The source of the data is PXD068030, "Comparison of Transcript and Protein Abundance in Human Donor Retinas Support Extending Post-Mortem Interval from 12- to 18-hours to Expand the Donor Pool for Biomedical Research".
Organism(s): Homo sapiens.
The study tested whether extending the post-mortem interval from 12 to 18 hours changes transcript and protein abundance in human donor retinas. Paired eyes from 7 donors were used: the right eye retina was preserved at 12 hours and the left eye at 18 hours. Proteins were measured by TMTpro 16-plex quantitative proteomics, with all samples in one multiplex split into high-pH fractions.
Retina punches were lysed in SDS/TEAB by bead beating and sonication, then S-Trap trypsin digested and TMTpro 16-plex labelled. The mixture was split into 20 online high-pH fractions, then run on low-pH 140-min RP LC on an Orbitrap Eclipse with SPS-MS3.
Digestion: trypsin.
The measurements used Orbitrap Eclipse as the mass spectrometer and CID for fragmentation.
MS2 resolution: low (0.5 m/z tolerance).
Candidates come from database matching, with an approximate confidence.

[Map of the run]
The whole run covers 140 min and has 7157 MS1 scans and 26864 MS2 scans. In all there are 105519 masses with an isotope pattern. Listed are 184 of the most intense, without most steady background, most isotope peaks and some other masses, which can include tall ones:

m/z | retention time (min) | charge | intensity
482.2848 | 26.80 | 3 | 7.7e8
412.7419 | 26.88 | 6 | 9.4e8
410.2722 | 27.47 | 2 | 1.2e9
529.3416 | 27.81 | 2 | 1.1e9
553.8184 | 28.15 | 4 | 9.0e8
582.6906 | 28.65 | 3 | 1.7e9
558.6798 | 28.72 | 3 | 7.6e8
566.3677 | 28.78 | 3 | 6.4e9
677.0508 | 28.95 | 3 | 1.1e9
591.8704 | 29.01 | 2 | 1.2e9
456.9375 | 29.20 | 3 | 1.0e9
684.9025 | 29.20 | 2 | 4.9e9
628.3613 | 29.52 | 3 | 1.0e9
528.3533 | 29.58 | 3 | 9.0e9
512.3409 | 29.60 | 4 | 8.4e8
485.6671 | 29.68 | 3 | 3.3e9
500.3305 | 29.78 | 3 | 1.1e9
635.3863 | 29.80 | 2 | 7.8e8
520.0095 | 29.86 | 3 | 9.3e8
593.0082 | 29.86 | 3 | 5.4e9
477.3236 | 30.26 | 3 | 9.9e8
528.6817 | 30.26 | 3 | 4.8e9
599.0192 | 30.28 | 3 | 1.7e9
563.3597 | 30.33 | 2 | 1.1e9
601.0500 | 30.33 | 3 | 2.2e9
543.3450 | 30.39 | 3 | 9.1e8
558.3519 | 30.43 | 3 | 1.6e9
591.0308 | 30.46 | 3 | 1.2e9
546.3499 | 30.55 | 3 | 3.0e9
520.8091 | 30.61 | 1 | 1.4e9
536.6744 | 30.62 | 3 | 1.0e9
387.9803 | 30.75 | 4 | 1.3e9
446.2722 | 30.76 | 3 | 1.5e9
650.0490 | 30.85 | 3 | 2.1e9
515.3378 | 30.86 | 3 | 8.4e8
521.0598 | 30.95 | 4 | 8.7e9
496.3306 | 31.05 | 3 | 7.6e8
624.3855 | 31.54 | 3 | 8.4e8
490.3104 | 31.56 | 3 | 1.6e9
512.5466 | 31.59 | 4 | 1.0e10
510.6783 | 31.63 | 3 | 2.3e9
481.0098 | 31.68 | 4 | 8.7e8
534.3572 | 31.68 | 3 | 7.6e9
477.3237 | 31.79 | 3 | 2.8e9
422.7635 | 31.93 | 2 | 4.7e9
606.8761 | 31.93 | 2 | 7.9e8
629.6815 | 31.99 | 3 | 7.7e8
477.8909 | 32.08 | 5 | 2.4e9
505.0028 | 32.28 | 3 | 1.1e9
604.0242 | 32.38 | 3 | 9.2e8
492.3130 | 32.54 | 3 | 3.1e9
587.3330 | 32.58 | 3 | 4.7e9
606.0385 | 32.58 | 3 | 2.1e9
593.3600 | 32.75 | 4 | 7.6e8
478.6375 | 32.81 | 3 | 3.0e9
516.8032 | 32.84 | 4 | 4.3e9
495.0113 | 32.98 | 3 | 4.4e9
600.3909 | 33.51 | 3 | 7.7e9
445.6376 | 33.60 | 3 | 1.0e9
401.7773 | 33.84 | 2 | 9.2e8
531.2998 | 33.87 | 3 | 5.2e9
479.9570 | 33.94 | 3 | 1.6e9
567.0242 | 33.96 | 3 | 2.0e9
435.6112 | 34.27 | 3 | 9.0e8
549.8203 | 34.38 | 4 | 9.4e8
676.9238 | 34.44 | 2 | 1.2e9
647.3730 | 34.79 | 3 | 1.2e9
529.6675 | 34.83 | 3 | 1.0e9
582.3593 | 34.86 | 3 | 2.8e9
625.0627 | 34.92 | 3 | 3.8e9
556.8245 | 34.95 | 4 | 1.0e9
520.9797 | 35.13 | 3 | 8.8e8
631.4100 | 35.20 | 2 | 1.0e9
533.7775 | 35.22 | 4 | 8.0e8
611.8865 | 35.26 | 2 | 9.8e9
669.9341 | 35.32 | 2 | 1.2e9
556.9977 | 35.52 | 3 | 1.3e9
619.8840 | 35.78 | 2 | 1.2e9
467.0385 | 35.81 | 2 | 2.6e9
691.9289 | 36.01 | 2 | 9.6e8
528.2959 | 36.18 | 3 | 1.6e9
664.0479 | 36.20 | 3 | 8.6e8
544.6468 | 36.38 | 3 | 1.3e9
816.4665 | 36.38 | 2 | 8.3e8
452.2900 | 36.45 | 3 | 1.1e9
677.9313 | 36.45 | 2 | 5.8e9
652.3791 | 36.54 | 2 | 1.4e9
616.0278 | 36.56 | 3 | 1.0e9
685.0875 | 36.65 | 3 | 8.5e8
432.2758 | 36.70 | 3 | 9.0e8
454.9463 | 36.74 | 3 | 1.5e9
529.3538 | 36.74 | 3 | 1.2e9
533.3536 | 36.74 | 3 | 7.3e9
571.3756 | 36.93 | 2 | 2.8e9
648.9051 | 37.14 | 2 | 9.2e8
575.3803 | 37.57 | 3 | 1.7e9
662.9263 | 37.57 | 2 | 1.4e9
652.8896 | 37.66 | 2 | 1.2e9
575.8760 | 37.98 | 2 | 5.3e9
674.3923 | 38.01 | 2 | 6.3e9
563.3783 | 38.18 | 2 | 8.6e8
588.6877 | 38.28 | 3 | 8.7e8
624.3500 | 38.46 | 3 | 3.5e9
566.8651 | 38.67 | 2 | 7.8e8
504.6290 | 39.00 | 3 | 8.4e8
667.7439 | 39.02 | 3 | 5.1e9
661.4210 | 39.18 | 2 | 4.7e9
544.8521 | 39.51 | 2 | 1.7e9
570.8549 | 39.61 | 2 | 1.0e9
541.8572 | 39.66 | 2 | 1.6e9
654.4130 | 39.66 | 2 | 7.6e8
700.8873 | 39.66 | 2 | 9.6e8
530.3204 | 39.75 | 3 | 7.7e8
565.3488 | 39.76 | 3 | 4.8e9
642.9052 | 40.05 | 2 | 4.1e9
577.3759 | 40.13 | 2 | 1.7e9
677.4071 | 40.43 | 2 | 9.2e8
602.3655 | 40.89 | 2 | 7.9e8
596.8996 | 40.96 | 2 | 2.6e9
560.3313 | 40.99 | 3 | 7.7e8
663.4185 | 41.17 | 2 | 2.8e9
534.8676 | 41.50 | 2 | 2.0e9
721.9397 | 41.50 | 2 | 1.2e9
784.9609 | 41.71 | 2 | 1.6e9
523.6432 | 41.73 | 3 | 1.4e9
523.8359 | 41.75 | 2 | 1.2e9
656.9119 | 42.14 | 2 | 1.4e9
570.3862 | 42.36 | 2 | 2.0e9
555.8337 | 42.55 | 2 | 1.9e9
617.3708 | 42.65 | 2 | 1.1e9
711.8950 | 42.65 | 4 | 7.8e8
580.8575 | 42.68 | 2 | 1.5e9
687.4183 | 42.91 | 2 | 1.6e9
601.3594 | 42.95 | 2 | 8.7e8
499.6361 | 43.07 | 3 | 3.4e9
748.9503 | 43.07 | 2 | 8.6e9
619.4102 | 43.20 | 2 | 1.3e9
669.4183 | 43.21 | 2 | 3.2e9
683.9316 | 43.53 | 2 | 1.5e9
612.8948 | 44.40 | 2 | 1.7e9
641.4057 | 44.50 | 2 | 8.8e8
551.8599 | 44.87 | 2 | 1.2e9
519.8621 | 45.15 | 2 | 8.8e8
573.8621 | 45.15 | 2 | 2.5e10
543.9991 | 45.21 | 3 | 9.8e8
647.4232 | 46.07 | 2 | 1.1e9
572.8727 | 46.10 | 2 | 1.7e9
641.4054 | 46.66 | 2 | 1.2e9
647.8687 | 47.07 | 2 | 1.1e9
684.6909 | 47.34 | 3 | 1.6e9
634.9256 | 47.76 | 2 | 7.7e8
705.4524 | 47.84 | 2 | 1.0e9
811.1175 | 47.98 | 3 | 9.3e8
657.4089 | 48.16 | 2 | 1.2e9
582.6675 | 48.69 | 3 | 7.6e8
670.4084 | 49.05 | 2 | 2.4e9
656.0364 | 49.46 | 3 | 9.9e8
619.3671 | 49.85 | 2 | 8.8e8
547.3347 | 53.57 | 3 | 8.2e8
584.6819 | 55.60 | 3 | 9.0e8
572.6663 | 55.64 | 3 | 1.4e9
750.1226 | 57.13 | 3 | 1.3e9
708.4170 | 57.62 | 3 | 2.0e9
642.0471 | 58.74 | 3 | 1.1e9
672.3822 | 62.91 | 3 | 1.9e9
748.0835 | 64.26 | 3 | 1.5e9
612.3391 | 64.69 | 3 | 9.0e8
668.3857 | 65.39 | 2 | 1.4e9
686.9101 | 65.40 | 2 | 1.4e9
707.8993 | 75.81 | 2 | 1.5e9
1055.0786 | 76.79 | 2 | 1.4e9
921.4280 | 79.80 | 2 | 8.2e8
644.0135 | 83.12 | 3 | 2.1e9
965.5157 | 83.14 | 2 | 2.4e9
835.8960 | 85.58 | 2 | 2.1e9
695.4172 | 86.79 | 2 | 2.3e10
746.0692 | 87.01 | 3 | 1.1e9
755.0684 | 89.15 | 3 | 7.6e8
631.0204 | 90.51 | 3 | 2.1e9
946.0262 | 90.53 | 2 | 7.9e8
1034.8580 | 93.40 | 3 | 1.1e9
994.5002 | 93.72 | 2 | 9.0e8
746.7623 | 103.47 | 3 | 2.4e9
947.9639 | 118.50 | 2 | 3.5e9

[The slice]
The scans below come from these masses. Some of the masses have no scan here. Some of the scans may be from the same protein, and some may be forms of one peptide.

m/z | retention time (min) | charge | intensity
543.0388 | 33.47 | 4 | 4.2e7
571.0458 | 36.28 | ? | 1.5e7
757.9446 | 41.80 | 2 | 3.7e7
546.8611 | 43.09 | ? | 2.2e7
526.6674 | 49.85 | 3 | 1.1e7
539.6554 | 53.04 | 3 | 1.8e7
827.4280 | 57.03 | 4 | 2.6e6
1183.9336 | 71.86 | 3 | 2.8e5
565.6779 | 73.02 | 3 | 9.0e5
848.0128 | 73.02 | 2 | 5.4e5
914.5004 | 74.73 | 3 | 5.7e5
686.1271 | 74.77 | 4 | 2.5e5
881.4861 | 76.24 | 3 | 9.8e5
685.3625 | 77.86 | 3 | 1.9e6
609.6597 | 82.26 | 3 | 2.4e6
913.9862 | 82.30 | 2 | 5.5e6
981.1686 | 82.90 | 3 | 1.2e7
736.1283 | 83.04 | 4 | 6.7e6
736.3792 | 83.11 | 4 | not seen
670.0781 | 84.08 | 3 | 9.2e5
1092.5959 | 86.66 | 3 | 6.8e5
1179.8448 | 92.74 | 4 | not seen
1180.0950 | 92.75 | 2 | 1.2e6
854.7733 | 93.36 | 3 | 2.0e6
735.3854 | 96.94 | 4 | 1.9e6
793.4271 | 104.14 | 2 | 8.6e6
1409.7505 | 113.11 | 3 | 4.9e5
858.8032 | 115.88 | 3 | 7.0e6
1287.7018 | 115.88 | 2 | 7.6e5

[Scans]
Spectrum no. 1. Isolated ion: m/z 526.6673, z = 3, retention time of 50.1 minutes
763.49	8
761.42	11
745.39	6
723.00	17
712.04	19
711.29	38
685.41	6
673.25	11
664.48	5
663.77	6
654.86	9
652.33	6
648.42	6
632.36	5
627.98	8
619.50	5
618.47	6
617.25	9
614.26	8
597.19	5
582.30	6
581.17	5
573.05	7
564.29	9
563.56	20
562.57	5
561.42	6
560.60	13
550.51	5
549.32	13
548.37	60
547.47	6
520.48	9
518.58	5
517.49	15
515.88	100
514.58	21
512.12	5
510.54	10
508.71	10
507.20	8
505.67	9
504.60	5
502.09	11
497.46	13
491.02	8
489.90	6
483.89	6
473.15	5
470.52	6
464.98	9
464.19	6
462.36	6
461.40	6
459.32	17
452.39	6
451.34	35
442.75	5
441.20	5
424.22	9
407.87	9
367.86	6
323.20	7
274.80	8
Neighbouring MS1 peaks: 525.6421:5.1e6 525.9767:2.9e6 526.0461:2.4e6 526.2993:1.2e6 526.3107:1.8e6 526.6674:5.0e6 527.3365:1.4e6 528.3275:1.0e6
Assignments:
| m/z | ion |
|---|---|
| 451.34 | y1 +K(tmtpro) |
| 548.37 | y2 +P |
| 517.49 | b2 +(tmtpro)-VI |
| 515.88 | b7^2 |
| 564.29 | b8^2 +P |
| 459.32 | y5^2 or b6^2 |
| 452.39 | y1 M+1 |
| 518.58 | b2 M+1 |
| 549.32 | y2 M+1 |
Leading candidate: (tmtpro)-VISGQQLPK(tmtpro) (possible, 50%); alternatively (tmtpro)-VIFPAPTPK(tmtpro) (possible, 40%)
Source protein: 1-phosphatidylinositol 4,5-bisphosphate phosphodiesterase delta-1 (PLCD1, P51178) (or a close relative), if the peptide is right

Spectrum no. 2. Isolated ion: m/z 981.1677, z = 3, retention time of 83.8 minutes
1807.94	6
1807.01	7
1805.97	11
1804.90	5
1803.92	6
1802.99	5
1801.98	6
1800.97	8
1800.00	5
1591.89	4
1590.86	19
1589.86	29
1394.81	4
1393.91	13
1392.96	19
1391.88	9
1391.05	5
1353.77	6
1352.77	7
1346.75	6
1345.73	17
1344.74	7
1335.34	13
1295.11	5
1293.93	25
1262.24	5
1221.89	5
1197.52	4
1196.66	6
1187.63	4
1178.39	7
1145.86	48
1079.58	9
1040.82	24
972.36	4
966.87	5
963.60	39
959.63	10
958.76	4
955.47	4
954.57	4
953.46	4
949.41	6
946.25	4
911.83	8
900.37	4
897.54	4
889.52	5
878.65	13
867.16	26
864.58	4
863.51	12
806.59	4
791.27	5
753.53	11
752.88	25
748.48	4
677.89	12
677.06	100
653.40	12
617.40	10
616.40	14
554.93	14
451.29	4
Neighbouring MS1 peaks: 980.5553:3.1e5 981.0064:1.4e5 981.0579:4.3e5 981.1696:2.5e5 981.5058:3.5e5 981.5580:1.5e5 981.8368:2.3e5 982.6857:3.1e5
Assignments:
| m/z | ion |
|---|---|
| 554.93 | y9^2 |
| 1352.77 | y11 +PF |
| 677.06 | y11^2 |
| 1800.97 | y15 |
| 1589.86 | b12 |
| 1221.89 | b19^2 |
| 897.54 | y7-NH3 |
| 863.51 | y14-H2O^2 |
| 889.52 | b6-H2O |
| 1353.77 | y11 M+1 |
| 1590.86 | b12 M+1 |
| 1801.98 | y15 M+1 |
Leading candidate: (tmtpro)-STEATLSFGYLDPFPPEERPEVR (possible, 60%); alternatively something else (possible, 40%)
Source protein: Contactin-1 (CNTN1, Q12860), if the peptide is right

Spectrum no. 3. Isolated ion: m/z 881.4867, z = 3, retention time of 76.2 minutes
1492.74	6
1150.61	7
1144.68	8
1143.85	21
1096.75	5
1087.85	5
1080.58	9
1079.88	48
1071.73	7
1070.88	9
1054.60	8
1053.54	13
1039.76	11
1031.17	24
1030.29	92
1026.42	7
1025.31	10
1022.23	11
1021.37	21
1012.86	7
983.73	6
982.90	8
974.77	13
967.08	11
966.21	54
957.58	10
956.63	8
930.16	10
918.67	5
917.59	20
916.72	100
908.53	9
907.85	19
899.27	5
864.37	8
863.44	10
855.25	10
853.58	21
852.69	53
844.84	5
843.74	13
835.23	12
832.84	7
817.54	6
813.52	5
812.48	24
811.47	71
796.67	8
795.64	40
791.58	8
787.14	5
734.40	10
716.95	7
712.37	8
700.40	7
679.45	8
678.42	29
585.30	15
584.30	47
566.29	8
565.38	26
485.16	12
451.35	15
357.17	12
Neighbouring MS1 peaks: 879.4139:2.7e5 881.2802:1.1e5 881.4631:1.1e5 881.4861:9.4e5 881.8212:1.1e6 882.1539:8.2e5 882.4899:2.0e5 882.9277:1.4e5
Assignments:
| m/z | ion |
|---|---|
| 451.35 | y1 +K(tmtpro) |
| 565.38 | y2 +N |
| 678.42 | y3 +L |
| 791.58 | y4 +I |
| 795.64 | y13^2 |
| 852.69 | y14^2 +N |
| 916.72 | y15^2 +Q |
| 966.21 | y16^2 +V |
| 1030.29 | y17^2 +Q |
| 1079.88 | y18^2 +V |
| 1143.85 | y19^2 +Q |
| 357.17 | b3 +(ac)-SQV |
| 485.16 | b4 +Q |
| 584.30 | b5 +V |
| 712.37 | b6 +Q |
| 811.47 | b7 +V |
| 1053.54 | b9 +QN |
| 1492.74 | b14 |
| 982.90 | b19^2 |
| 1039.76 | b20^2 +L |
| 1096.75 | b21^2 +N |
| 585.30 | b5 M+1 |
| 679.45 | y3 M+1 |
| 812.48 | b7 M+1 |
| 1054.60 | b9 M+1 |
Leading candidate: (ac)-SQVQVQVQNPSAALSGSQILNK(tmtpro) (confident, 99%)
Source protein: Double-stranded RNA-binding protein Staufen homolog 1 (STAU1, O95793)

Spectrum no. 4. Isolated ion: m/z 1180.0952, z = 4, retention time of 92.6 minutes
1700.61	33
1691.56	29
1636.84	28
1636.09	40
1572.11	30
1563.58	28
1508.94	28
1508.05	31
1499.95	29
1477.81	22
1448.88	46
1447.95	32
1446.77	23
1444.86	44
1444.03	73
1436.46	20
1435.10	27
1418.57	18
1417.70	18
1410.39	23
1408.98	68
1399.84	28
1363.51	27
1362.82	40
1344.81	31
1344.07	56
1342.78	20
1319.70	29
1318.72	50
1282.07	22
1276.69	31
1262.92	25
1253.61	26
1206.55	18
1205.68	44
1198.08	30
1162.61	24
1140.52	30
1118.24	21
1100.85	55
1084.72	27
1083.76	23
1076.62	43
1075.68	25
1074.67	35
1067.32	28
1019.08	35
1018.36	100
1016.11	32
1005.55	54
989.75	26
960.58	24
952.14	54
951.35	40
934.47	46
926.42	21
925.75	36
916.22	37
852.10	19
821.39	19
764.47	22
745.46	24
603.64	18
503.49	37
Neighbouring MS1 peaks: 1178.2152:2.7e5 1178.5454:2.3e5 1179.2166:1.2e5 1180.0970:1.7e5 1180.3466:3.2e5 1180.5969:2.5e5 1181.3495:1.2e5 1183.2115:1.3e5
Assignments:
| m/z | ion |
|---|---|
| 745.46 | y6 |
| 960.58 | y8 +SQ |
| 1198.08 | y18^2 |
| 1262.92 | y19^2 +E |
| 1344.07 | y20^2 +Y |
| 1408.98 | y21^2 +E |
| 1444.03 | y22^2 +A |
| 1508.05 | y23^2 +Q |
| 1572.11 | y24^2 +Q |
| 1636.09 | y25^2 +Q |
| 1700.61 | y26^2 +Q |
| 764.47 | b4 |
| 821.39 | b5 +G |
| 934.47 | b6 +L |
| 1005.55 | b7 +A |
| 1076.62 | b8 +A |
| 1205.68 | b9 +E |
| 1318.72 | b10 +L |
| 1446.77 | b11 +Q |
| 852.10 | b13^2 +QQ |
| 1253.61 | y19-H2O^2 |
| 1399.84 | y21-H2O^2 |
| 1691.56 | y26-H2O^2 |
| 1206.55 | b9 M+1 |
| 1319.70 | b10 M+1 |
Leading candidate: (tmtpro)-EQTTGLAAELQQQQAEYEDLMGQK(tmtpro)DDLN(deam)SQLQESLR (possible, 40%); alternatively (tmtpro)-EQTTGLAAELQQQQAEYEDLMGQK(tmtpro)DDLNSQLQESLR as its M+1 isotope (unlikely, 35%); alternatively (tmtpro)-EQTTGLAAELQQQQAEYEDLMGQ(deam)K(tmtpro)DDLNSQLQESLR (unlikely, 15%)
Source protein: GRIP1-associated protein 1 (GRIPAP1, Q4V328)

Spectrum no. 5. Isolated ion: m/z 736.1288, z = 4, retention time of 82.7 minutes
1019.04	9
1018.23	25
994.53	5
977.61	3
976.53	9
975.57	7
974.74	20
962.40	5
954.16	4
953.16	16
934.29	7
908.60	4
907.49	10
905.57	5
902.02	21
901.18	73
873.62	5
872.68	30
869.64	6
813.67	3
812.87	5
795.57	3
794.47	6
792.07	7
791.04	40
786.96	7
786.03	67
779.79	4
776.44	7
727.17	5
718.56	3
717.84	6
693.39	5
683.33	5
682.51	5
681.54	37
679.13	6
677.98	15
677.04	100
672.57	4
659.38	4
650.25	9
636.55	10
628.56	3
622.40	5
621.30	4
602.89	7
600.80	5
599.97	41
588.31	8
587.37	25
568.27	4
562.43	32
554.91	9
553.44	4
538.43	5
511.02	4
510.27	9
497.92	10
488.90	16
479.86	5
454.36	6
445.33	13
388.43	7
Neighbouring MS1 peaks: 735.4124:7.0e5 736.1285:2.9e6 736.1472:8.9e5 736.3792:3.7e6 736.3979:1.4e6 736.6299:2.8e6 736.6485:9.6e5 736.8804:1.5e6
Assignments:
| m/z | ion |
|---|---|
| 554.91 | y9^2 |
| 677.04 | y11^2 +PF |
| 791.04 | y13^2 +LD |
| 872.68 | y14^2 +Y |
| 901.18 | y15^2 +G |
| 974.74 | y16^2 +F |
| 650.25 | y16^3 |
| 1018.23 | y17^2 +S |
| 622.40 | b3 +(tmtpro)-STE |
| 693.39 | b4 +A |
| 794.47 | b5 +T |
| 907.49 | b6 +L |
| 599.97 | b9^2 +SFG |
| 681.54 | b10^2 +Y |
| 776.44 | b5-H2O |
| 976.53 | b7-H2O |
| 908.60 | b6 M+1 |
| 977.61 | b7-H2O M+1 |
Leading candidate: (tmtpro)-STEATLSFGYLDPFPPEERPEVR (confident, 99%)
Source protein: Contactin-1 (CNTN1, Q12860)

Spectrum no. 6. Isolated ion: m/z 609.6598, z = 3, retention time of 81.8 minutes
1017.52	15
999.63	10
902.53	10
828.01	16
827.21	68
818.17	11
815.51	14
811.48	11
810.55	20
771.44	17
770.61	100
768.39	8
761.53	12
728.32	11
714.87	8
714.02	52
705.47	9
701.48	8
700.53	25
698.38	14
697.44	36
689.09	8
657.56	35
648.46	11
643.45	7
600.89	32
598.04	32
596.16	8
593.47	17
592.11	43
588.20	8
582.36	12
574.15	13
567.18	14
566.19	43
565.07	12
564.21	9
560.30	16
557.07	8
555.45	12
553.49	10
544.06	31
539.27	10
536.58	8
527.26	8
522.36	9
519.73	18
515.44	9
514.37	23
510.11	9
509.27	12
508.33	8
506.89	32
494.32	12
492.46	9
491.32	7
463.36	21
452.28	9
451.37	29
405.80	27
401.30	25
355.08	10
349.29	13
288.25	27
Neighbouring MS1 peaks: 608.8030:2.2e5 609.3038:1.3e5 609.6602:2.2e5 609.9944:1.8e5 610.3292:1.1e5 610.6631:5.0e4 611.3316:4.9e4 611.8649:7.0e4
Assignments:
| m/z | ion |
|---|---|
| 288.25 | y2 +IR |
| 401.30 | y3 +L |
| 514.37 | y4 +L |
| 643.45 | y5 +E |
| 700.53 | y6 +G |
| 815.51 | y7 +N(deam) |
| 902.53 | y8 +S |
| 1017.52 | y9 +D |
| 509.27 | y9^2 |
| 566.19 | y10^2 +L |
| 697.44 | b3 +(tmtpro)-NFM |
| 810.55 | b4 +L |
| 506.89 | b6^2 +DS |
| 564.21 | b7^2 +N(deam) |
| 657.56 | b9^2 +GE |
| 714.02 | b10^2 +L |
| 770.61 | b11^2 +L |
| 827.21 | b12^2 +I |
| 555.45 | b7-H2O^2 |
| 648.46 | b9-H2O^2 |
| 761.53 | b11-H2O^2 |
| 515.44 | y4 M+1 |
| 698.38 | b3 M+1 |
| 701.48 | y6 M+1 |
| 811.48 | b4 M+1 |
Leading candidate: (tmtpro)-NFMLDSN(deam)GELLIR (confident, 98%)
Source protein: Contactin-1 (CNTN1, Q12860)

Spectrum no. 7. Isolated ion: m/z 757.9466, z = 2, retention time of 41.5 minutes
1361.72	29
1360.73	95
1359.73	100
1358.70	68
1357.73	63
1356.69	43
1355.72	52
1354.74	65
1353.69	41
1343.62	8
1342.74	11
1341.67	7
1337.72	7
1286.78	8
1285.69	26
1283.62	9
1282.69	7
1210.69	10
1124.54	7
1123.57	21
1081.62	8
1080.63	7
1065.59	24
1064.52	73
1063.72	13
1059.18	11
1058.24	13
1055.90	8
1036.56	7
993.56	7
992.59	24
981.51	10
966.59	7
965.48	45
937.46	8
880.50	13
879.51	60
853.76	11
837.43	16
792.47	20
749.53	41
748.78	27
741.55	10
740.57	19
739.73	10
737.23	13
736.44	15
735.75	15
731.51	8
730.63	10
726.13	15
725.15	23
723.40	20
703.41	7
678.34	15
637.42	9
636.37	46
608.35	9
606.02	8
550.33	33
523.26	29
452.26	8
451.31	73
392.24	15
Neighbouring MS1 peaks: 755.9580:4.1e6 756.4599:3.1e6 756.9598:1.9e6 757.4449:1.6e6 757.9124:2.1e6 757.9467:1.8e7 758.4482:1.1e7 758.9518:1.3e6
Assignments:
| m/z | ion |
|---|---|
| 451.31 | y1 +K(tmtpro) |
| 550.33 | y2 +V |
| 678.34 | y3 +Q |
| 792.47 | y4 +N |
| 879.51 | y5 +S |
| 992.59 | y6 +I |
| 1123.57 | y7 +M |
| 392.24 | b1 +(tmtpro)-S |
| 523.26 | b2 +M |
| 636.37 | b3 +I |
| 723.40 | b4 +S |
| 837.43 | b5 +N |
| 965.48 | b6 +Q |
| 1064.52 | b7 +V |
| 608.35 | a3 |
| 937.46 | a6 |
| 1036.56 | a7 |
| 748.78 | precursor-H2O^2 |
| 452.26 | y1 M+1 |
| 637.42 | b3 M+1 |
| 880.50 | y5 M+1 |
| 966.59 | b6 M+1 |
| 993.56 | y6 M+1 |
| 1065.59 | b7 M+1 |
| 1124.54 | y7 M+1 |
Leading candidate: (tmtpro)-SMISNQVK(tmtpro) (confident, 99%)
Source protein: Complexin-4 (CPLX4, Q7Z7G2)

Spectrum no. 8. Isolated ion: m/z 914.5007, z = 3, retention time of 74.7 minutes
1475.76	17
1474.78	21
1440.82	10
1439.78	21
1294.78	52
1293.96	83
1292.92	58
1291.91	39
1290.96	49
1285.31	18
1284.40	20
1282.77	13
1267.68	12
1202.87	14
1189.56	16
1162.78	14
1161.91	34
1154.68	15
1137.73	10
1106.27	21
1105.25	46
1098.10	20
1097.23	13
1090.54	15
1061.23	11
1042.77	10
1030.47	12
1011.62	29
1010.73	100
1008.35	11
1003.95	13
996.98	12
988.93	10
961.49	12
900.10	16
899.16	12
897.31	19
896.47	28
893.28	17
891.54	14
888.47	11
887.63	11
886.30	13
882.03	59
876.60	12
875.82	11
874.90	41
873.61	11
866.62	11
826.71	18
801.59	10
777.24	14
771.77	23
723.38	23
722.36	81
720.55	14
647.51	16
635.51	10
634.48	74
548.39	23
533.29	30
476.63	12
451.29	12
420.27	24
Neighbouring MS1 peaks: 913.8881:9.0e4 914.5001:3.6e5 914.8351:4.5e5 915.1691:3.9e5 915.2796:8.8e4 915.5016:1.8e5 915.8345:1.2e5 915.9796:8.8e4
Assignments:
| m/z | ion |
|---|---|
| 722.36 | y6 |
| 1154.68 | y7 +K(tmtpro) |
| 1267.68 | y8 +L |
| 634.48 | y8^2 |
| 1439.78 | y10 +GD |
| 720.55 | y10^2 |
| 777.24 | y11^2 +I |
| 826.71 | y12^2 +V |
| 1105.25 | y17^2 |
| 1161.91 | y18^2 +I |
| 420.27 | b1 +(tmtpro)-D |
| 533.29 | b2 +I |
| 961.49 | b6 |
| 1090.54 | b7 +E |
| 1189.56 | b8 +V |
| 1474.78 | b11 +IGD |
| 1010.73 | b13^2 +LK(tmtpro) |
| 1202.87 | b17^2 |
| 1284.40 | b18^2 +Y |
| 882.03 | y13-H2O^2 |
| 723.38 | y6 M+1 |
| 1440.82 | y10 M+1 |
| 1475.76 | b11 M+1 |
Leading candidate: (tmtpro)-DIPTTEEVIGDLK(tmtpro)PGTEYR (confident, 99%)
Source protein: Pikachurin (EGFLAM, Q63HQ2)

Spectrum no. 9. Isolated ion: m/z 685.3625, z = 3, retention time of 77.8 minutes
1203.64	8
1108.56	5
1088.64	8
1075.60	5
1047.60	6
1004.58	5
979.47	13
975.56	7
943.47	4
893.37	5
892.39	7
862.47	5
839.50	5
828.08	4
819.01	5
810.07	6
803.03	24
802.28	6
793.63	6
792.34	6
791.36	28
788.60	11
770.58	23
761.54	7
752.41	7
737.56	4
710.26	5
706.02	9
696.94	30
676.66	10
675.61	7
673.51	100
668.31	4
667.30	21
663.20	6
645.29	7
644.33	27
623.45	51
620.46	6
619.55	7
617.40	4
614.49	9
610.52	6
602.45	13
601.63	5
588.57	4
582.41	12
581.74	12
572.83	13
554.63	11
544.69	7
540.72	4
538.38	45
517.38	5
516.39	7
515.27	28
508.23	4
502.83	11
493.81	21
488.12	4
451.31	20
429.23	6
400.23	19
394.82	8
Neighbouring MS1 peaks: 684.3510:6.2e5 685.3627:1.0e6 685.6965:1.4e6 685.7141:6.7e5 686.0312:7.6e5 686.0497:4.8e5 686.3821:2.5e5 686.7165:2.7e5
Assignments:
| m/z | ion |
|---|---|
| 400.23 | y3 +PQR |
| 515.27 | y4 +D |
| 644.33 | y5 +E |
| 791.36 | y6 +F |
| 892.39 | y7 +T |
| 979.47 | y8 +S |
| 788.60 | b5 |
| 394.82 | b5^2 |
| 1004.58 | b7 +SE |
| 502.83 | b7^2 |
| 1075.60 | b8 +A |
| 538.38 | b8^2 |
| 706.02 | b11^2 +STF |
| 828.08 | b13^2 +ED |
| 572.83 | b9-H2O^2 |
| 623.45 | b10-H2O^2 |
| 696.94 | b11-H2O^2 |
| 770.58 | b12^2 or b5-H2O |
| 516.39 | y4 M+1 |
| 645.29 | y5 M+1 |
| 792.34 | y6 M+1 |
| 893.37 | y7 M+1 |
Leading candidate: (tmtpro)-LVSALSEASTFEDPQR (confident, 99%)
Source protein: Sterile alpha motif domain-containing protein 11 (SAMD11, Q96NU1)

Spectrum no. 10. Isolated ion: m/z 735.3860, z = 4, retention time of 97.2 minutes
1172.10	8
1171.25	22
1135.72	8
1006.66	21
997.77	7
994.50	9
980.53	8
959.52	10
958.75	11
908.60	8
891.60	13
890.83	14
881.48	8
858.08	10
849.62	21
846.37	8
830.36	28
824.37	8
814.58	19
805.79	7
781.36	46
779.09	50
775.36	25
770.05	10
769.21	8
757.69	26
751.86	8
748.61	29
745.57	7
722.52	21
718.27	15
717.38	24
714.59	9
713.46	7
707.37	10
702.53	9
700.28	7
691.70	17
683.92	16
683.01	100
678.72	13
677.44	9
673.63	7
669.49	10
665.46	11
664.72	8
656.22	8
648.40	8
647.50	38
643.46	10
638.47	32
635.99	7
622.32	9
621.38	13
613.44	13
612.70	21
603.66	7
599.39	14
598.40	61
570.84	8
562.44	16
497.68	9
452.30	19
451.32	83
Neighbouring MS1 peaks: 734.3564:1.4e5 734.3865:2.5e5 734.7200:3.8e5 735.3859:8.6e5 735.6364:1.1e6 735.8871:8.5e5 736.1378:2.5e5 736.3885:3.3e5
Assignments:
| m/z | ion |
|---|---|
| 451.32 | y1 +K(tmtpro) |
| 598.40 | y2 +F |
| 669.49 | y3 +A |
| 722.52 | y10^2 |
| 779.09 | y11^2 +L |
| 814.58 | y12^2 +A |
| 858.08 | y13^2 +S |
| 908.60 | y14^2 +T |
| 647.50 | b3 +(tmtpro)-NN(deam)L |
| 881.48 | b5 +SF |
| 994.50 | b6 +I |
| 748.61 | b11^2 |
| 1006.66 | b16^2 |
| 1135.72 | b18^2 +EE |
| 1171.25 | b19^2 +A |
| 713.46 | y10-H2O^2 |
| 717.38 | b4-NH3 |
| 683.01 | b10-H2O^2 |
| 997.77 | b16-H2O^2 |
| 452.30 | y1 M+1 |
| 599.39 | y2 M+1 |
| 648.40 | b3 M+1 |
Leading candidate: (tmtpro)-NN(deam)LSFIETSALDSTNVEEAFK(tmtpro) (possible, 50%); alternatively (tmtpro)-N(deam)NLSFIETSALDSTNVEEAFK(tmtpro) (possible, 45%)
Source protein: Ras-related protein Rab-11B (RAB11B, Q15907)

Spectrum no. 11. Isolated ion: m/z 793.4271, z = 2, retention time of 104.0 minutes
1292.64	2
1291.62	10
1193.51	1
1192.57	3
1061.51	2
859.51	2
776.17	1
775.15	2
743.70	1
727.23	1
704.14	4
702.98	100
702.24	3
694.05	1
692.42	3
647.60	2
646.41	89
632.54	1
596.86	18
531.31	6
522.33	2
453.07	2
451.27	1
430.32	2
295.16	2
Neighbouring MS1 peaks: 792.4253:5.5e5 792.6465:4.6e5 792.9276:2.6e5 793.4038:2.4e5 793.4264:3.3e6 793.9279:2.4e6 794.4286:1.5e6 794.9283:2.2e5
Assignments:
| m/z | ion |
|---|---|
| 295.16 | y2 +IY |
| 859.51 | b5 |
| 1061.51 | b7 +SD |
| 1192.57 | b8 +M |
| 596.86 | b8^2 |
| 1291.62 | b9 +V |
| 1193.51 | b8 M+1 |
| 1292.64 | b9 M+1 |
Leading candidate: (tmtpro)-LAQELSDMVIY (probable, 90%)
Source protein: 1-phosphatidylinositol 4,5-bisphosphate phosphodiesterase delta-1 (PLCD1, P51178)

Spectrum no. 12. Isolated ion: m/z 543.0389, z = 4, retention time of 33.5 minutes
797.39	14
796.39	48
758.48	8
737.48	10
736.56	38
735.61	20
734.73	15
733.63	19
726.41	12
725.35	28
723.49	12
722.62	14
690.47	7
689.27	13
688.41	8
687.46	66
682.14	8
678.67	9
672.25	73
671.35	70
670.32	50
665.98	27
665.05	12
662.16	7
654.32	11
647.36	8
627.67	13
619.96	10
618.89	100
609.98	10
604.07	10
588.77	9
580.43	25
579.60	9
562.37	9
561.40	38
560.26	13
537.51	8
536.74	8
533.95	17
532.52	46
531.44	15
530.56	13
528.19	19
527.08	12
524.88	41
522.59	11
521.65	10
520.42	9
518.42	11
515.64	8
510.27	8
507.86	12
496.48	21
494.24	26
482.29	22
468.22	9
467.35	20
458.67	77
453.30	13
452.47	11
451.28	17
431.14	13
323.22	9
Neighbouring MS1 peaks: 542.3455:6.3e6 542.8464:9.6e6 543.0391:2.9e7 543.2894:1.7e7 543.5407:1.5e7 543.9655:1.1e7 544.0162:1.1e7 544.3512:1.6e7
Assignments:
| m/z | ion |
|---|---|
| 431.14 | y4 |
| 560.26 | y5 +E |
| 689.27 | y6 +E |
| 561.40 | y7^2 +K(tmtpro) |
| 618.89 | y8^2 +D |
| 687.46 | y9^2 +H |
| 458.67 | y9^3 |
| 758.48 | y11^2 +AA |
| 654.32 | b2 +(tmtpro)-YW |
| 725.35 | b3 +A |
| 796.39 | b4 +A |
| 524.88 | b6^2 +HD |
| 515.64 | b6-H2O^2 |
| 726.41 | b3 M+1 |
| 797.39 | b4 M+1 |
Leading candidate: (tmtpro)-YWAAHDK(tmtpro)EEAANR (confident, 99%)
Source protein: Contactin-1 (CNTN1, Q12860)

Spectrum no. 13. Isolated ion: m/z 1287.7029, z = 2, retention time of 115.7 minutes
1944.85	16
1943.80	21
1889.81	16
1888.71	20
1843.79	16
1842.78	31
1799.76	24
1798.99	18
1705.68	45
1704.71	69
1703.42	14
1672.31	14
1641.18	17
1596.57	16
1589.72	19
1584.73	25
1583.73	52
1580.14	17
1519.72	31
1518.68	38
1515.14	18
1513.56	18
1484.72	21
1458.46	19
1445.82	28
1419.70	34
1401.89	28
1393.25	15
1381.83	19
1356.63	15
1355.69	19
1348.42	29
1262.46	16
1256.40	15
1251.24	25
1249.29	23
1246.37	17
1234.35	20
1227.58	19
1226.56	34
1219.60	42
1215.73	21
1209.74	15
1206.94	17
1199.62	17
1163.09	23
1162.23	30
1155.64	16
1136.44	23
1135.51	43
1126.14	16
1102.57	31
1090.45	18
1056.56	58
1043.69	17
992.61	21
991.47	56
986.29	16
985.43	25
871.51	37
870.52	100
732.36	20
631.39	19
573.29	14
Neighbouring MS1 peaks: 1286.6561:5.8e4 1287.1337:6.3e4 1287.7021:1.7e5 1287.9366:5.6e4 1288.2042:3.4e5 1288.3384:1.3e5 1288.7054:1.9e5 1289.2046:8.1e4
Assignments:
| m/z | ion |
|---|---|
| 573.29 | y5 |
| 870.52 | y8 +ALL |
| 985.43 | y9 +D |
| 1056.56 | y10 +A |
| 1155.64 | y11 +V |
| 1226.56 | y12 +A |
| 1355.69 | y13 +E |
| 1484.72 | y14 +E |
| 1583.73 | y15 +V |
| 1842.78 | y18 +GSD |
| 1943.80 | y19 +T |
| 631.39 | b3 +(tmtpro)-VLN |
| 732.36 | b4 +T |
| 991.47 | b7 +GSD |
| 1090.45 | b8 +V |
| 1219.60 | b9 +E |
| 1419.70 | b11 +EA |
| 1518.68 | b12 +V |
| 1589.72 | b13 +A |
| 1704.71 | b14 +D |
| 871.51 | y8 M+1 |
| 986.29 | y9 M+1 |
| 992.61 | b7 M+1 |
| 1227.58 | y12 M+1 |
| 1356.63 | y13 M+1 |
| 1519.72 | b12 M+1 |
| 1584.73 | y15 M+1 |
| 1705.68 | b14 M+1 |
| 1843.79 | y18 M+1 |
| 1944.85 | y19 M+1 |
Leading candidate: (tmtpro)-VLNTGSDVEEAVADALLLGDIR (confident, 99%)
Source protein: Isoform 3 of CLIP-associating protein 2 (CLASP2, O75122-3)

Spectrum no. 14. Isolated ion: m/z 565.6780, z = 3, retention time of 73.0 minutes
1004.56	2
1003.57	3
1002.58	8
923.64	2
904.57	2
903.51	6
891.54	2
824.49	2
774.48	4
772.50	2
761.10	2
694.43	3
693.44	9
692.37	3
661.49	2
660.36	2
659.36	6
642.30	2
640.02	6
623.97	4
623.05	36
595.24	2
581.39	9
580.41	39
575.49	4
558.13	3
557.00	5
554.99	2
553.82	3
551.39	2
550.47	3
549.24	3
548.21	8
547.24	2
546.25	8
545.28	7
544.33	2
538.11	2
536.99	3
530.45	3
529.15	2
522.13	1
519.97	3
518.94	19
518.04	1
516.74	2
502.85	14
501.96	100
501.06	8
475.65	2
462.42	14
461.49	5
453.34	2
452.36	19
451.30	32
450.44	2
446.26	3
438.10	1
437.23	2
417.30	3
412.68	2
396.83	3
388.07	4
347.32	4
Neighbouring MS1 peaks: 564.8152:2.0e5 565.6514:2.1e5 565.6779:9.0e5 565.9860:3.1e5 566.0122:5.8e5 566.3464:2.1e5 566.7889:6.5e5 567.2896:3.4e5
Assignments:
| m/z | ion |
|---|---|
| 451.30 | y1 +K(tmtpro) |
| 580.41 | y2 +E |
| 693.44 | y3 +I |
| 396.83 | y4^2 +V |
| 548.21 | b2 +(tmtpro)-DQ |
| 661.49 | b3 +L |
| 774.48 | b4 +I |
| 903.51 | b5 +E |
| 1002.58 | b6 +V |
| 501.96 | b6^2 |
| 623.05 | b8^2 +IE |
| 549.24 | b2 M+1 |
| 581.39 | y2 M+1 |
| 694.43 | y3 M+1 |
| 1003.57 | b6 M+1 |
Leading candidate: (tmtpro)-DQLIEVIEK(tmtpro) (confident, 99%)
Source protein: AP-3 complex subunit beta-2 (AP3B2, Q13367)

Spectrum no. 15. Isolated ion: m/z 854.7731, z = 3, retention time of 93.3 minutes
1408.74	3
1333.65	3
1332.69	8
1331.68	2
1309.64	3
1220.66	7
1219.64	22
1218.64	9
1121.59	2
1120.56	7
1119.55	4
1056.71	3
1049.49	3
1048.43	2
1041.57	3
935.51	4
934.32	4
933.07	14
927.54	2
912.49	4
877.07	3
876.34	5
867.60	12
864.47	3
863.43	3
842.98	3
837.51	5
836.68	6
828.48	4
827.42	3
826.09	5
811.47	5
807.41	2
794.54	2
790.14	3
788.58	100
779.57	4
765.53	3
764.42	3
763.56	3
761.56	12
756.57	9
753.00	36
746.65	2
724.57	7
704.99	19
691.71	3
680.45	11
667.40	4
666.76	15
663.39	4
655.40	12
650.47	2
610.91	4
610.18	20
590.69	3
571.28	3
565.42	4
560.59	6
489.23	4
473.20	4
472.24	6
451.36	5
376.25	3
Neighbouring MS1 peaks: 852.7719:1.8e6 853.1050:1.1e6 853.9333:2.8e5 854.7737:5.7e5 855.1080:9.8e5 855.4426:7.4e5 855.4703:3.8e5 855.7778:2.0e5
Assignments:
| m/z | ion |
|---|---|
| 451.36 | y1 +K(tmtpro) |
| 565.42 | y2 +N |
| 680.45 | y3 +D |
| 811.47 | y4 +M |
| 912.49 | y5 +T |
| 1041.57 | y6 +E |
| 807.41 | b4 |
| 1309.64 | b8 |
| 655.40 | b8^2 |
| 1408.74 | b9 +V |
| 704.99 | b9^2 |
| 761.56 | b10^2 +L |
| 826.09 | b11^2 +E |
| 1056.71 | b15^2 |
| 663.39 | y3-NH3 |
| 867.60 | b12-H2O^2 |
| 933.07 | b13-H2O^2 |
Leading candidate: (tmtpro)-C(cam)INDPYLEVLETMDNK(tmtpro) (probable, 90%)
Source protein: H(+)/Cl(-) exchange transporter 6 (CLCN6, P51797)

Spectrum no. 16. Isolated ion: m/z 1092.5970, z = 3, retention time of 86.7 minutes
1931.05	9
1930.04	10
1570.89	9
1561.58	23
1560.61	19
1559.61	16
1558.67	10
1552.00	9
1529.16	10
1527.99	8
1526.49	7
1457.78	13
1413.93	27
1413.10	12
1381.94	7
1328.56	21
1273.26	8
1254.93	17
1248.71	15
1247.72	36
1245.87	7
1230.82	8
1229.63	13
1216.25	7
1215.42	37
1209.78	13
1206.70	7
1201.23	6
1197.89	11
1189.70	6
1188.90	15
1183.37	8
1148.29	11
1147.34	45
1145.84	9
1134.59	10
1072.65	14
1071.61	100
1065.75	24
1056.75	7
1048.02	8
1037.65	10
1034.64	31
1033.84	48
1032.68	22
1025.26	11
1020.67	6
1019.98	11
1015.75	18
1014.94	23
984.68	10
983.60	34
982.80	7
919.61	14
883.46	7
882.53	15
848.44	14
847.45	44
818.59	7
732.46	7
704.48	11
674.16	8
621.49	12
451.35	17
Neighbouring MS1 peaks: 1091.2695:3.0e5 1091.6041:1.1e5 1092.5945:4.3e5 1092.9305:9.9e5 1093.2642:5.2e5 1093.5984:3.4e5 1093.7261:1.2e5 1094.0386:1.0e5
Assignments:
| m/z | ion |
|---|---|
| 451.35 | y1 +K(tmtpro) |
| 621.49 | y3 +GL |
| 882.53 | y5 +NM(ox) |
| 983.60 | y6 +T |
| 1209.78 | y8 +LL |
| 674.16 | y9^2 +H |
| 1014.94 | y15^2 |
| 1071.61 | y16^2 +L |
| 1215.42 | y19^2 +GET |
| 732.46 | b4 |
| 847.45 | b5 +D |
| 1134.59 | b8 +GET |
| 1247.72 | b9 +L |
| 1457.78 | b11 +PL |
| 1570.89 | b12 +L |
| 1930.04 | b15 +TEE |
| 1033.84 | b16^2 +H |
| 1147.34 | b18^2 +LL |
| 1197.89 | b19^2 +T |
| 1254.93 | b20^2 +N |
| 1229.63 | b9-H2O |
| 1025.26 | b16-H2O^2 |
| 1188.90 | b19-H2O^2 |
| 1245.87 | b20-H2O^2 |
| 704.48 | a4 |
| 848.44 | b5 M+1 |
| 883.46 | y5 M+1 |
| 984.68 | y6 M+1 |
| 1230.82 | b9-H2O M+1 |
| 1248.71 | b9 M+1 |
| 1931.05 | b15 M+1 |
Leading candidate: (tmtpro)-EQGIDGETLPLLTEEHLLTNM(ox)GLK(tmtpro) (confident, 99%)
Source protein: Sterile alpha motif domain-containing protein 11 (SAMD11, Q96NU1)

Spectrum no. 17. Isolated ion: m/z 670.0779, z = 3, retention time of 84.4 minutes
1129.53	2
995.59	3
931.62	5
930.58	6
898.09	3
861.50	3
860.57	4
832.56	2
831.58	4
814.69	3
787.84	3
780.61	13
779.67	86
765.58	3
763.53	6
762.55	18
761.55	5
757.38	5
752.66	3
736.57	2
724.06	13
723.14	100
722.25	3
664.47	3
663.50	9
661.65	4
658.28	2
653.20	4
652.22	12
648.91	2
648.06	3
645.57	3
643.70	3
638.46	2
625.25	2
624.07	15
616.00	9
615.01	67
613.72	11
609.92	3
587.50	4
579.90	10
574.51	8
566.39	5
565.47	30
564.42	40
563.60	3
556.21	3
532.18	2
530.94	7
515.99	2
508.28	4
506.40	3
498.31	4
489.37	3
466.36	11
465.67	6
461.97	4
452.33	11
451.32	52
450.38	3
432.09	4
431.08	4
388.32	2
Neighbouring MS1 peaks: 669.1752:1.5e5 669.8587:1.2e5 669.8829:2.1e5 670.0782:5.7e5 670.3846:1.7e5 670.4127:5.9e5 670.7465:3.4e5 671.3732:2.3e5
Assignments:
| m/z | ion |
|---|---|
| 451.32 | y1 +K(tmtpro) |
| 564.42 | y2 +I |
| 663.50 | y3 +V |
| 762.55 | y4 +V |
| 761.55 | b4 |
| 860.57 | b5 +V |
| 624.07 | b9^2 |
| 723.14 | b11^2 +VV |
| 779.67 | b12^2 +I |
| 615.01 | b9-H2O^2 |
| 452.33 | y1 M+1 |
| 664.47 | y3 M+1 |
| 763.53 | y4 M+1 |
| 861.50 | b5 M+1 |
Leading candidate: (tmtpro)-DELVVAESVVVIK(tmtpro) (probable, 85%); alternatively (tmtpro)-DEIVVAESVVVIK(tmtpro) (unlikely, 15%)
Source protein: AP-3 complex subunit beta-2 (AP3B2, Q13367) (or a close relative)

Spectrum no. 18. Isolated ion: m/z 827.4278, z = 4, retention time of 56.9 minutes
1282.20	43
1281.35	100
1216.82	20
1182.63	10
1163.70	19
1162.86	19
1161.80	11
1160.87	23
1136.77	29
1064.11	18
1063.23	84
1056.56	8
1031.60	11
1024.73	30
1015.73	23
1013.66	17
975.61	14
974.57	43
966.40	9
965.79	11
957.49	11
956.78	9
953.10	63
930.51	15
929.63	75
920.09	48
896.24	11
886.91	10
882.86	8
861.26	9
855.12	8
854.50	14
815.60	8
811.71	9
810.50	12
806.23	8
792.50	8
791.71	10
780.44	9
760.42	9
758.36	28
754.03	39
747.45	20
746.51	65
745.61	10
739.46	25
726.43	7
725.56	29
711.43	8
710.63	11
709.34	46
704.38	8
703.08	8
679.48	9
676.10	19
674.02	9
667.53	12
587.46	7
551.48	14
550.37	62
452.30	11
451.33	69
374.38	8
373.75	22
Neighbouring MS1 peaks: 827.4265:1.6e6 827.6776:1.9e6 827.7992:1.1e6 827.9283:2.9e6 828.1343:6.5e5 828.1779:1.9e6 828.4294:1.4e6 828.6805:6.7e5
Assignments:
| m/z | ion |
|---|---|
| 451.33 | y1 +K(tmtpro) |
| 550.37 | y2 +V |
| 746.51 | y4 +PV |
| 373.75 | y4^2 |
| 1182.63 | y7 +FC(cam)E |
| 725.56 | y10^2 +PAV |
| 974.57 | b7 |
| 1031.60 | b8 +G |
| 587.46 | b10^2 +AA |
| 667.53 | b11^2 +C(cam) |
| 739.46 | b13^2 +SG |
| 929.63 | b17^2 |
| 1013.66 | b19^2 +PA |
| 1063.23 | b20^2 +V |
| 1136.77 | b21^2 +F |
| 1216.82 | b22^2 +C(cam) |
| 1281.35 | b23^2 +E |
| 957.49 | b7-NH3 |
| 452.30 | y1 M+1 |
| 551.48 | y2 M+1 |
| 747.45 | y4 M+1 |
| 975.61 | b7 M+1 |
Leading candidate: (tmtpro)-SRPNASGGAAC(cam)SGPGPEPAVFC(cam)EPVVK(tmtpro) (confident, 99%)
Source protein: 2',5'-phosphodiesterase 12 (PDE12, Q6L8Q7)

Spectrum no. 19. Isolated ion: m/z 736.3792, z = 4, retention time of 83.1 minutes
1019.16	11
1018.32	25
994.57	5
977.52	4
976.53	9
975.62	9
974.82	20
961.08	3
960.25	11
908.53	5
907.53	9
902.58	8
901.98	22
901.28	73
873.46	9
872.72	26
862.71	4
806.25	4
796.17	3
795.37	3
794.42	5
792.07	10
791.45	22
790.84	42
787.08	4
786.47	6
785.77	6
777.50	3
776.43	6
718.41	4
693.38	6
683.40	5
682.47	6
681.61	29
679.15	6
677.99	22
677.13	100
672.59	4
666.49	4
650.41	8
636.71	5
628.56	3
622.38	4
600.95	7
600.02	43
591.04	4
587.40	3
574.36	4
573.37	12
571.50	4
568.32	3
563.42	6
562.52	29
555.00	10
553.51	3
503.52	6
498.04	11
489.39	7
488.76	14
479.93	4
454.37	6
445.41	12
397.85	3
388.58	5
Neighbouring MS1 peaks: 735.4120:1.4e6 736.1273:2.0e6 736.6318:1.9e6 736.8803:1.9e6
Assignments:
| m/z | ion |
|---|---|
| 555.00 | y9^2 |
| 677.13 | y11^2 +PF |
| 790.84 | y13^2 +LD |
| 872.72 | y14^2 +Y |
| 901.28 | y15^2 +G |
| 974.82 | y16^2 +F |
| 1018.32 | y17^2 +S |
| 622.38 | b3 +(tmtpro)-STE |
| 693.38 | b4 +A |
| 794.42 | b5 +T |
| 907.53 | b6 +L |
| 600.02 | b9^2 +SFG |
| 776.43 | b5-H2O |
| 976.53 | b7-H2O |
| 777.50 | b5-H2O M+1 |
| 908.53 | b6 M+1 |
| 977.52 | b7-H2O M+1 |
Leading candidate: (tmtpro)-STEATLSFGYLDPFPPEERPEVR as its M+1 isotope (confident, 99%)
Source protein: Contactin-1 (CNTN1, Q12860)

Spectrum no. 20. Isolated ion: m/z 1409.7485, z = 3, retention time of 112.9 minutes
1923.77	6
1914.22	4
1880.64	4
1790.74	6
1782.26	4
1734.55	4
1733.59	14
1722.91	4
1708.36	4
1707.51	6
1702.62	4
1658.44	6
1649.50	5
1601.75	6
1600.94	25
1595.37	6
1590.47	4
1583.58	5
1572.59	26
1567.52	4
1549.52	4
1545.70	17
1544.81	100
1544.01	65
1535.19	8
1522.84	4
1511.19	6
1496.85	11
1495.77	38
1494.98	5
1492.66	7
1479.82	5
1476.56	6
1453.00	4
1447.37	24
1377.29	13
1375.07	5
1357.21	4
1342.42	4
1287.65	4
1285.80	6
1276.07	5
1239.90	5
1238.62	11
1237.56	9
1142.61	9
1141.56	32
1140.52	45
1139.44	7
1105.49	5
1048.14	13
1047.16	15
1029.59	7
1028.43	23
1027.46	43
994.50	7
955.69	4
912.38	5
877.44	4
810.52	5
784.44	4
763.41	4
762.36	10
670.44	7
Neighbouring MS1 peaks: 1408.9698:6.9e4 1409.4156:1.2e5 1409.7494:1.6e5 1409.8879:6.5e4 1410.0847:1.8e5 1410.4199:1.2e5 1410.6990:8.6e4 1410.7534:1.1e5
Assignments: none
Leading candidate: no confident match

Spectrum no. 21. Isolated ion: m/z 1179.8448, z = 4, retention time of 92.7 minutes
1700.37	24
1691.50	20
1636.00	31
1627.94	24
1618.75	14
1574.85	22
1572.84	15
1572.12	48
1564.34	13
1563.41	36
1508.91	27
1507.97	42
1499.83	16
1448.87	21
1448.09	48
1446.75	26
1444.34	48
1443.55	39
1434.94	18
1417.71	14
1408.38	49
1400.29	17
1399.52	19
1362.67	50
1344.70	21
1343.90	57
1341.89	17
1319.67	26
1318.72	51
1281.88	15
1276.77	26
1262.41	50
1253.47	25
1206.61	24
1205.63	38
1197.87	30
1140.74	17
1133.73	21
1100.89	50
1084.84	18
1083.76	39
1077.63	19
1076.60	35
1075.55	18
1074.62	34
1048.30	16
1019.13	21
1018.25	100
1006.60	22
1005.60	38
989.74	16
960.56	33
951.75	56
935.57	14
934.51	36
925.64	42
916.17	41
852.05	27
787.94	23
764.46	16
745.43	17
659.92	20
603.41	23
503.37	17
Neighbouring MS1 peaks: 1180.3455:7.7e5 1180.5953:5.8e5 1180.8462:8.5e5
Assignments:
| m/z | ion |
|---|---|
| 745.43 | y6 |
| 960.56 | y8 +SQ |
| 1074.62 | y9 +N |
| 1417.71 | y12 +DDL |
| 925.64 | y13^2 +K(tmtpro) |
| 989.74 | y14^2 +Q |
| 1018.25 | y15^2 +G |
| 1083.76 | y16^2 +M |
| 1197.87 | y18^2 +DL |
| 1262.41 | y19^2 +E |
| 1343.90 | y20^2 +Y |
| 1408.38 | y21^2 +E |
| 1443.55 | y22^2 +A |
| 1507.97 | y23^2 +Q |
| 1572.12 | y24^2 +Q |
| 1048.30 | y24^3 |
| 1636.00 | y25^2 +Q |
| 1133.73 | y26^3 +Q |
| 764.46 | b4 |
| 934.51 | b6 +GL |
| 1005.60 | b7 +A |
| 503.37 | b7^2 |
| 1076.60 | b8 +A |
| 1205.63 | b9 +E |
| 603.41 | b9^2 |
| 1318.72 | b10 +L |
| 659.92 | b10^2 |
| 1446.75 | b11 +Q |
| 1574.85 | b12 +Q |
| 787.94 | b12^2 |
| 852.05 | b13^2 +Q |
| 916.17 | b14^2 +Q |
| 1341.89 | b21^2 |
| 935.57 | b6 M+1 |
| 1006.60 | b7 M+1 |
| 1075.55 | y9 M+1 |
| 1077.63 | b8 M+1 |
| 1206.61 | b9 M+1 |
| 1319.67 | b10 M+1 |
Leading candidate: (tmtpro)-EQTTGLAAELQQQQAEYEDLMGQK(tmtpro)DDLNSQLQESLR (confident, 99%)
Source protein: GRIP1-associated protein 1 (GRIPAP1, Q4V328)

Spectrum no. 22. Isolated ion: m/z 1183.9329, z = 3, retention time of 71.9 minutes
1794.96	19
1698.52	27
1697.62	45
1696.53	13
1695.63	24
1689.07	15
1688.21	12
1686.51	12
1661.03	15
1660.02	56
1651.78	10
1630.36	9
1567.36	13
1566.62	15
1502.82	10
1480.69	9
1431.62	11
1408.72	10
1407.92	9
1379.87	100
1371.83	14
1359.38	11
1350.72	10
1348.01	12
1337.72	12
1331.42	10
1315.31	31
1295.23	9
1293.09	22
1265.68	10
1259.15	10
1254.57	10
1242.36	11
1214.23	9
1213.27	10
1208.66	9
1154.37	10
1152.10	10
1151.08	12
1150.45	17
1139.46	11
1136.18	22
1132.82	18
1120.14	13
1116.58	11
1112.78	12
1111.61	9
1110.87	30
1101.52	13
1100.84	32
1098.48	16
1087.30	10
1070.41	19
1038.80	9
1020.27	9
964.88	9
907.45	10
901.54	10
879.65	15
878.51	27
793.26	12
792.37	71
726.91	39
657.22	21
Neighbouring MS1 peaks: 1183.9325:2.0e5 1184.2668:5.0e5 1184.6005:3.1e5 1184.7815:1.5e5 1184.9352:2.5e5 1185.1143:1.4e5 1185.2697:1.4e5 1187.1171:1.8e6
Assignments:
| m/z | ion |
|---|---|
| 792.37 | y8 |
| 907.45 | y9 +D |
| 726.91 | y11^2 +K(tmtpro)L |
| 1100.84 | y18^2 |
| 1136.18 | y19^2 +A |
| 1502.82 | y27^2 |
| 1566.62 | y29^2 +GA |
| 901.54 | b7 |
| 1116.58 | b10 +AGS |
| 1350.72 | b12 +YA |
| 1794.96 | b16 |
| 1265.68 | b20^2 |
| 1379.87 | b22^2 +LD |
| 1408.72 | b23^2 +G |
| 1660.02 | b28^2 |
| 1688.21 | b29^2 +G |
| 793.26 | y8 M+1 |
Leading candidate: (tmtpro)-LGAGALNAGSYASLEDTSDK(tmtpro)LDGTASEDGR (confident, 99%)
Source protein: Isoform 3 of CLIP-associating protein 2 (CLASP2, O75122-3) (or a close relative)

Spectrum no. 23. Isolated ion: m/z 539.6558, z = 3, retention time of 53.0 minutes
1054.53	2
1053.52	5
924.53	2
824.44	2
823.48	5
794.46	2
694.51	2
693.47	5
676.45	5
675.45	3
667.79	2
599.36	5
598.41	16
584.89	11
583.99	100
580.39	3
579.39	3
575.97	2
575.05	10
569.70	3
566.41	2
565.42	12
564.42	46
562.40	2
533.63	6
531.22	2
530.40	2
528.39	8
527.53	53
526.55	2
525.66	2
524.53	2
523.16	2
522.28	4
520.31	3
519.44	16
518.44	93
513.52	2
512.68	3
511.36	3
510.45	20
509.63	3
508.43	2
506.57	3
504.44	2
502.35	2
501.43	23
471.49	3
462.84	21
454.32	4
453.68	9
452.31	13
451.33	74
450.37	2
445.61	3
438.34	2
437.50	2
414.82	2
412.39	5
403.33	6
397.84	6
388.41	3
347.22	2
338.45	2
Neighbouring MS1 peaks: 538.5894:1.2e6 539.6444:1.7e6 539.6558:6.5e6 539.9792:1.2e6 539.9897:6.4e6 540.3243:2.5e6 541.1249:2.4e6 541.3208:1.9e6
Assignments:
| m/z | ion |
|---|---|
| 451.33 | y1 +K(tmtpro) |
| 564.42 | y2 +I |
| 693.47 | y3 +E |
| 794.46 | y4 +T |
| 397.84 | y4^2 |
| 471.49 | y5^2 +F |
| 823.48 | b5 |
| 412.39 | b5^2 |
| 924.53 | b6 +T |
| 1053.52 | b7 +E |
| 527.53 | b7^2 |
| 583.99 | b8^2 +I |
| 675.45 | y3-H2O |
| 453.68 | b6-H2O^2 |
| 518.44 | b7-H2O^2 |
| 575.05 | b8-H2O^2 |
| 452.31 | y1 M+1 |
| 565.42 | y2 M+1 |
| 694.51 | y3 M+1 |
| 824.44 | b5 M+1 |
| 1054.53 | b7 M+1 |
Leading candidate: (tmtpro)-AQATFTEIK(tmtpro) (confident, 99%)
Source protein: Complexin-4 (CPLX4, Q7Z7G2)

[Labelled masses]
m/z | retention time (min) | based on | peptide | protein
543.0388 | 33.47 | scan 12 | (tmtpro)-YWAAHDK(tmtpro)EEAANR | CNTN1
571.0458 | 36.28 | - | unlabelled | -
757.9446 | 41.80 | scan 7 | (tmtpro)-SMISNQVK(tmtpro) | CPLX4
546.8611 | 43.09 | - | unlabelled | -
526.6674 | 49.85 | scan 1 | (tmtpro)-VISGQQLPK(tmtpro) (uncertain) | PLCD1 (or a close relative), if the peptide is right
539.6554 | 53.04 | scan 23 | (tmtpro)-AQATFTEIK(tmtpro) | CPLX4
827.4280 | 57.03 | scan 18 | (tmtpro)-SRPNASGGAAC(cam)SGPGPEPAVFC(cam)EPVVK(tmtpro) | PDE12
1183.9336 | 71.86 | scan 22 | (tmtpro)-LGAGALNAGSYASLEDTSDK(tmtpro)LDGTASEDGR | CLASP2 (or a close relative)
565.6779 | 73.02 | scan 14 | (tmtpro)-DQLIEVIEK(tmtpro) | AP3B2
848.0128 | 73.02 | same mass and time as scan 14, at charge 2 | (tmtpro)-DQLIEVIEK(tmtpro) | AP3B2
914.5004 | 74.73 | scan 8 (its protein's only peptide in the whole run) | (tmtpro)-DIPTTEEVIGDLK(tmtpro)PGTEYR | EGFLAM (rests on one peptide)
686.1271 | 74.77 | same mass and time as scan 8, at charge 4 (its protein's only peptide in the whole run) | (tmtpro)-DIPTTEEVIGDLK(tmtpro)PGTEYR | EGFLAM (rests on one peptide)
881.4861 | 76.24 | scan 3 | (ac)-SQVQVQVQNPSAALSGSQILNK(tmtpro) | STAU1
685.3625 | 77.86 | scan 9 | (tmtpro)-LVSALSEASTFEDPQR | SAMD11
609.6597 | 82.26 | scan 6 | (tmtpro)-NFMLDSN(deam)GELLIR | CNTN1
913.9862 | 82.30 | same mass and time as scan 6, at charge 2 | (tmtpro)-NFMLDSN(deam)GELLIR | CNTN1
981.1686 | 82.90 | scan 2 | (tmtpro)-STEATLSFGYLDPFPPEERPEVR (uncertain) | CNTN1, if the peptide is right
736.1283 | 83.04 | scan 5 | (tmtpro)-STEATLSFGYLDPFPPEERPEVR | CNTN1
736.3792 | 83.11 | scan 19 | (tmtpro)-STEATLSFGYLDPFPPEERPEVR as its M+1 isotope | CNTN1
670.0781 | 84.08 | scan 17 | (tmtpro)-DELVVAESVVVIK(tmtpro) | AP3B2 (or a close relative)
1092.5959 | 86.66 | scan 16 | (tmtpro)-EQGIDGETLPLLTEEHLLTNM(ox)GLK(tmtpro) | SAMD11
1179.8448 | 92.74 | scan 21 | (tmtpro)-EQTTGLAAELQQQQAEYEDLMGQK(tmtpro)DDLNSQLQESLR | GRIPAP1
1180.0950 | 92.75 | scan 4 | (tmtpro)-EQTTGLAAELQQQQAEYEDLMGQK(tmtpro)DDLN(deam)SQLQESLR (modification uncertain) | GRIPAP1
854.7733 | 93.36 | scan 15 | (tmtpro)-C(cam)INDPYLEVLETMDNK(tmtpro) | CLCN6
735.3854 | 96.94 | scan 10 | (tmtpro)-NN(deam)LSFIETSALDSTNVEEAFK(tmtpro) (site uncertain) | RAB11B
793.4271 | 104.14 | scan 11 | (tmtpro)-LAQELSDMVIY | PLCD1
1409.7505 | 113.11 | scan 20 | unlabelled | -
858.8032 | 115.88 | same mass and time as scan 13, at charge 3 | (tmtpro)-VLNTGSDVEEAVADALLLGDIR | CLASP2
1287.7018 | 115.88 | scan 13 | (tmtpro)-VLNTGSDVEEAVADALLLGDIR | CLASP2

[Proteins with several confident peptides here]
- Scans 5, 6, 12 and 19: 3 peptides of Contactin-1 (CNTN1, Q12860). These scans cover residues 125-147, 559-571 and 844-856 of its 1018 residues. Scan 2 may belong here too.
- Scans 7 and 23: 2 peptides of Complexin-4 (CPLX4, Q7Z7G2). These scans cover residues 7-14 and 142-150 of its 160 residues.
- Scans 9 and 16: 2 peptides of Sterile alpha motif domain-containing protein 11 (SAMD11, Q96NU1). These scans cover residues 195-210 and 567-590 of its 681 residues.
- Scans 13 and 22: 2 peptides of Isoform 3 of CLIP-associating protein 2 (CLASP2, O75122-3). These scans cover residues 629-658 and 804-825 of its 1515 residues. 1 of the peptides could also come from a close relative.
- Scans 14 and 17: 2 peptides of AP-3 complex subunit beta-2 (AP3B2, Q13367). These scans cover residues 181-189 and 459-471 of its 1082 residues. 1 of the peptides could also come from a close relative.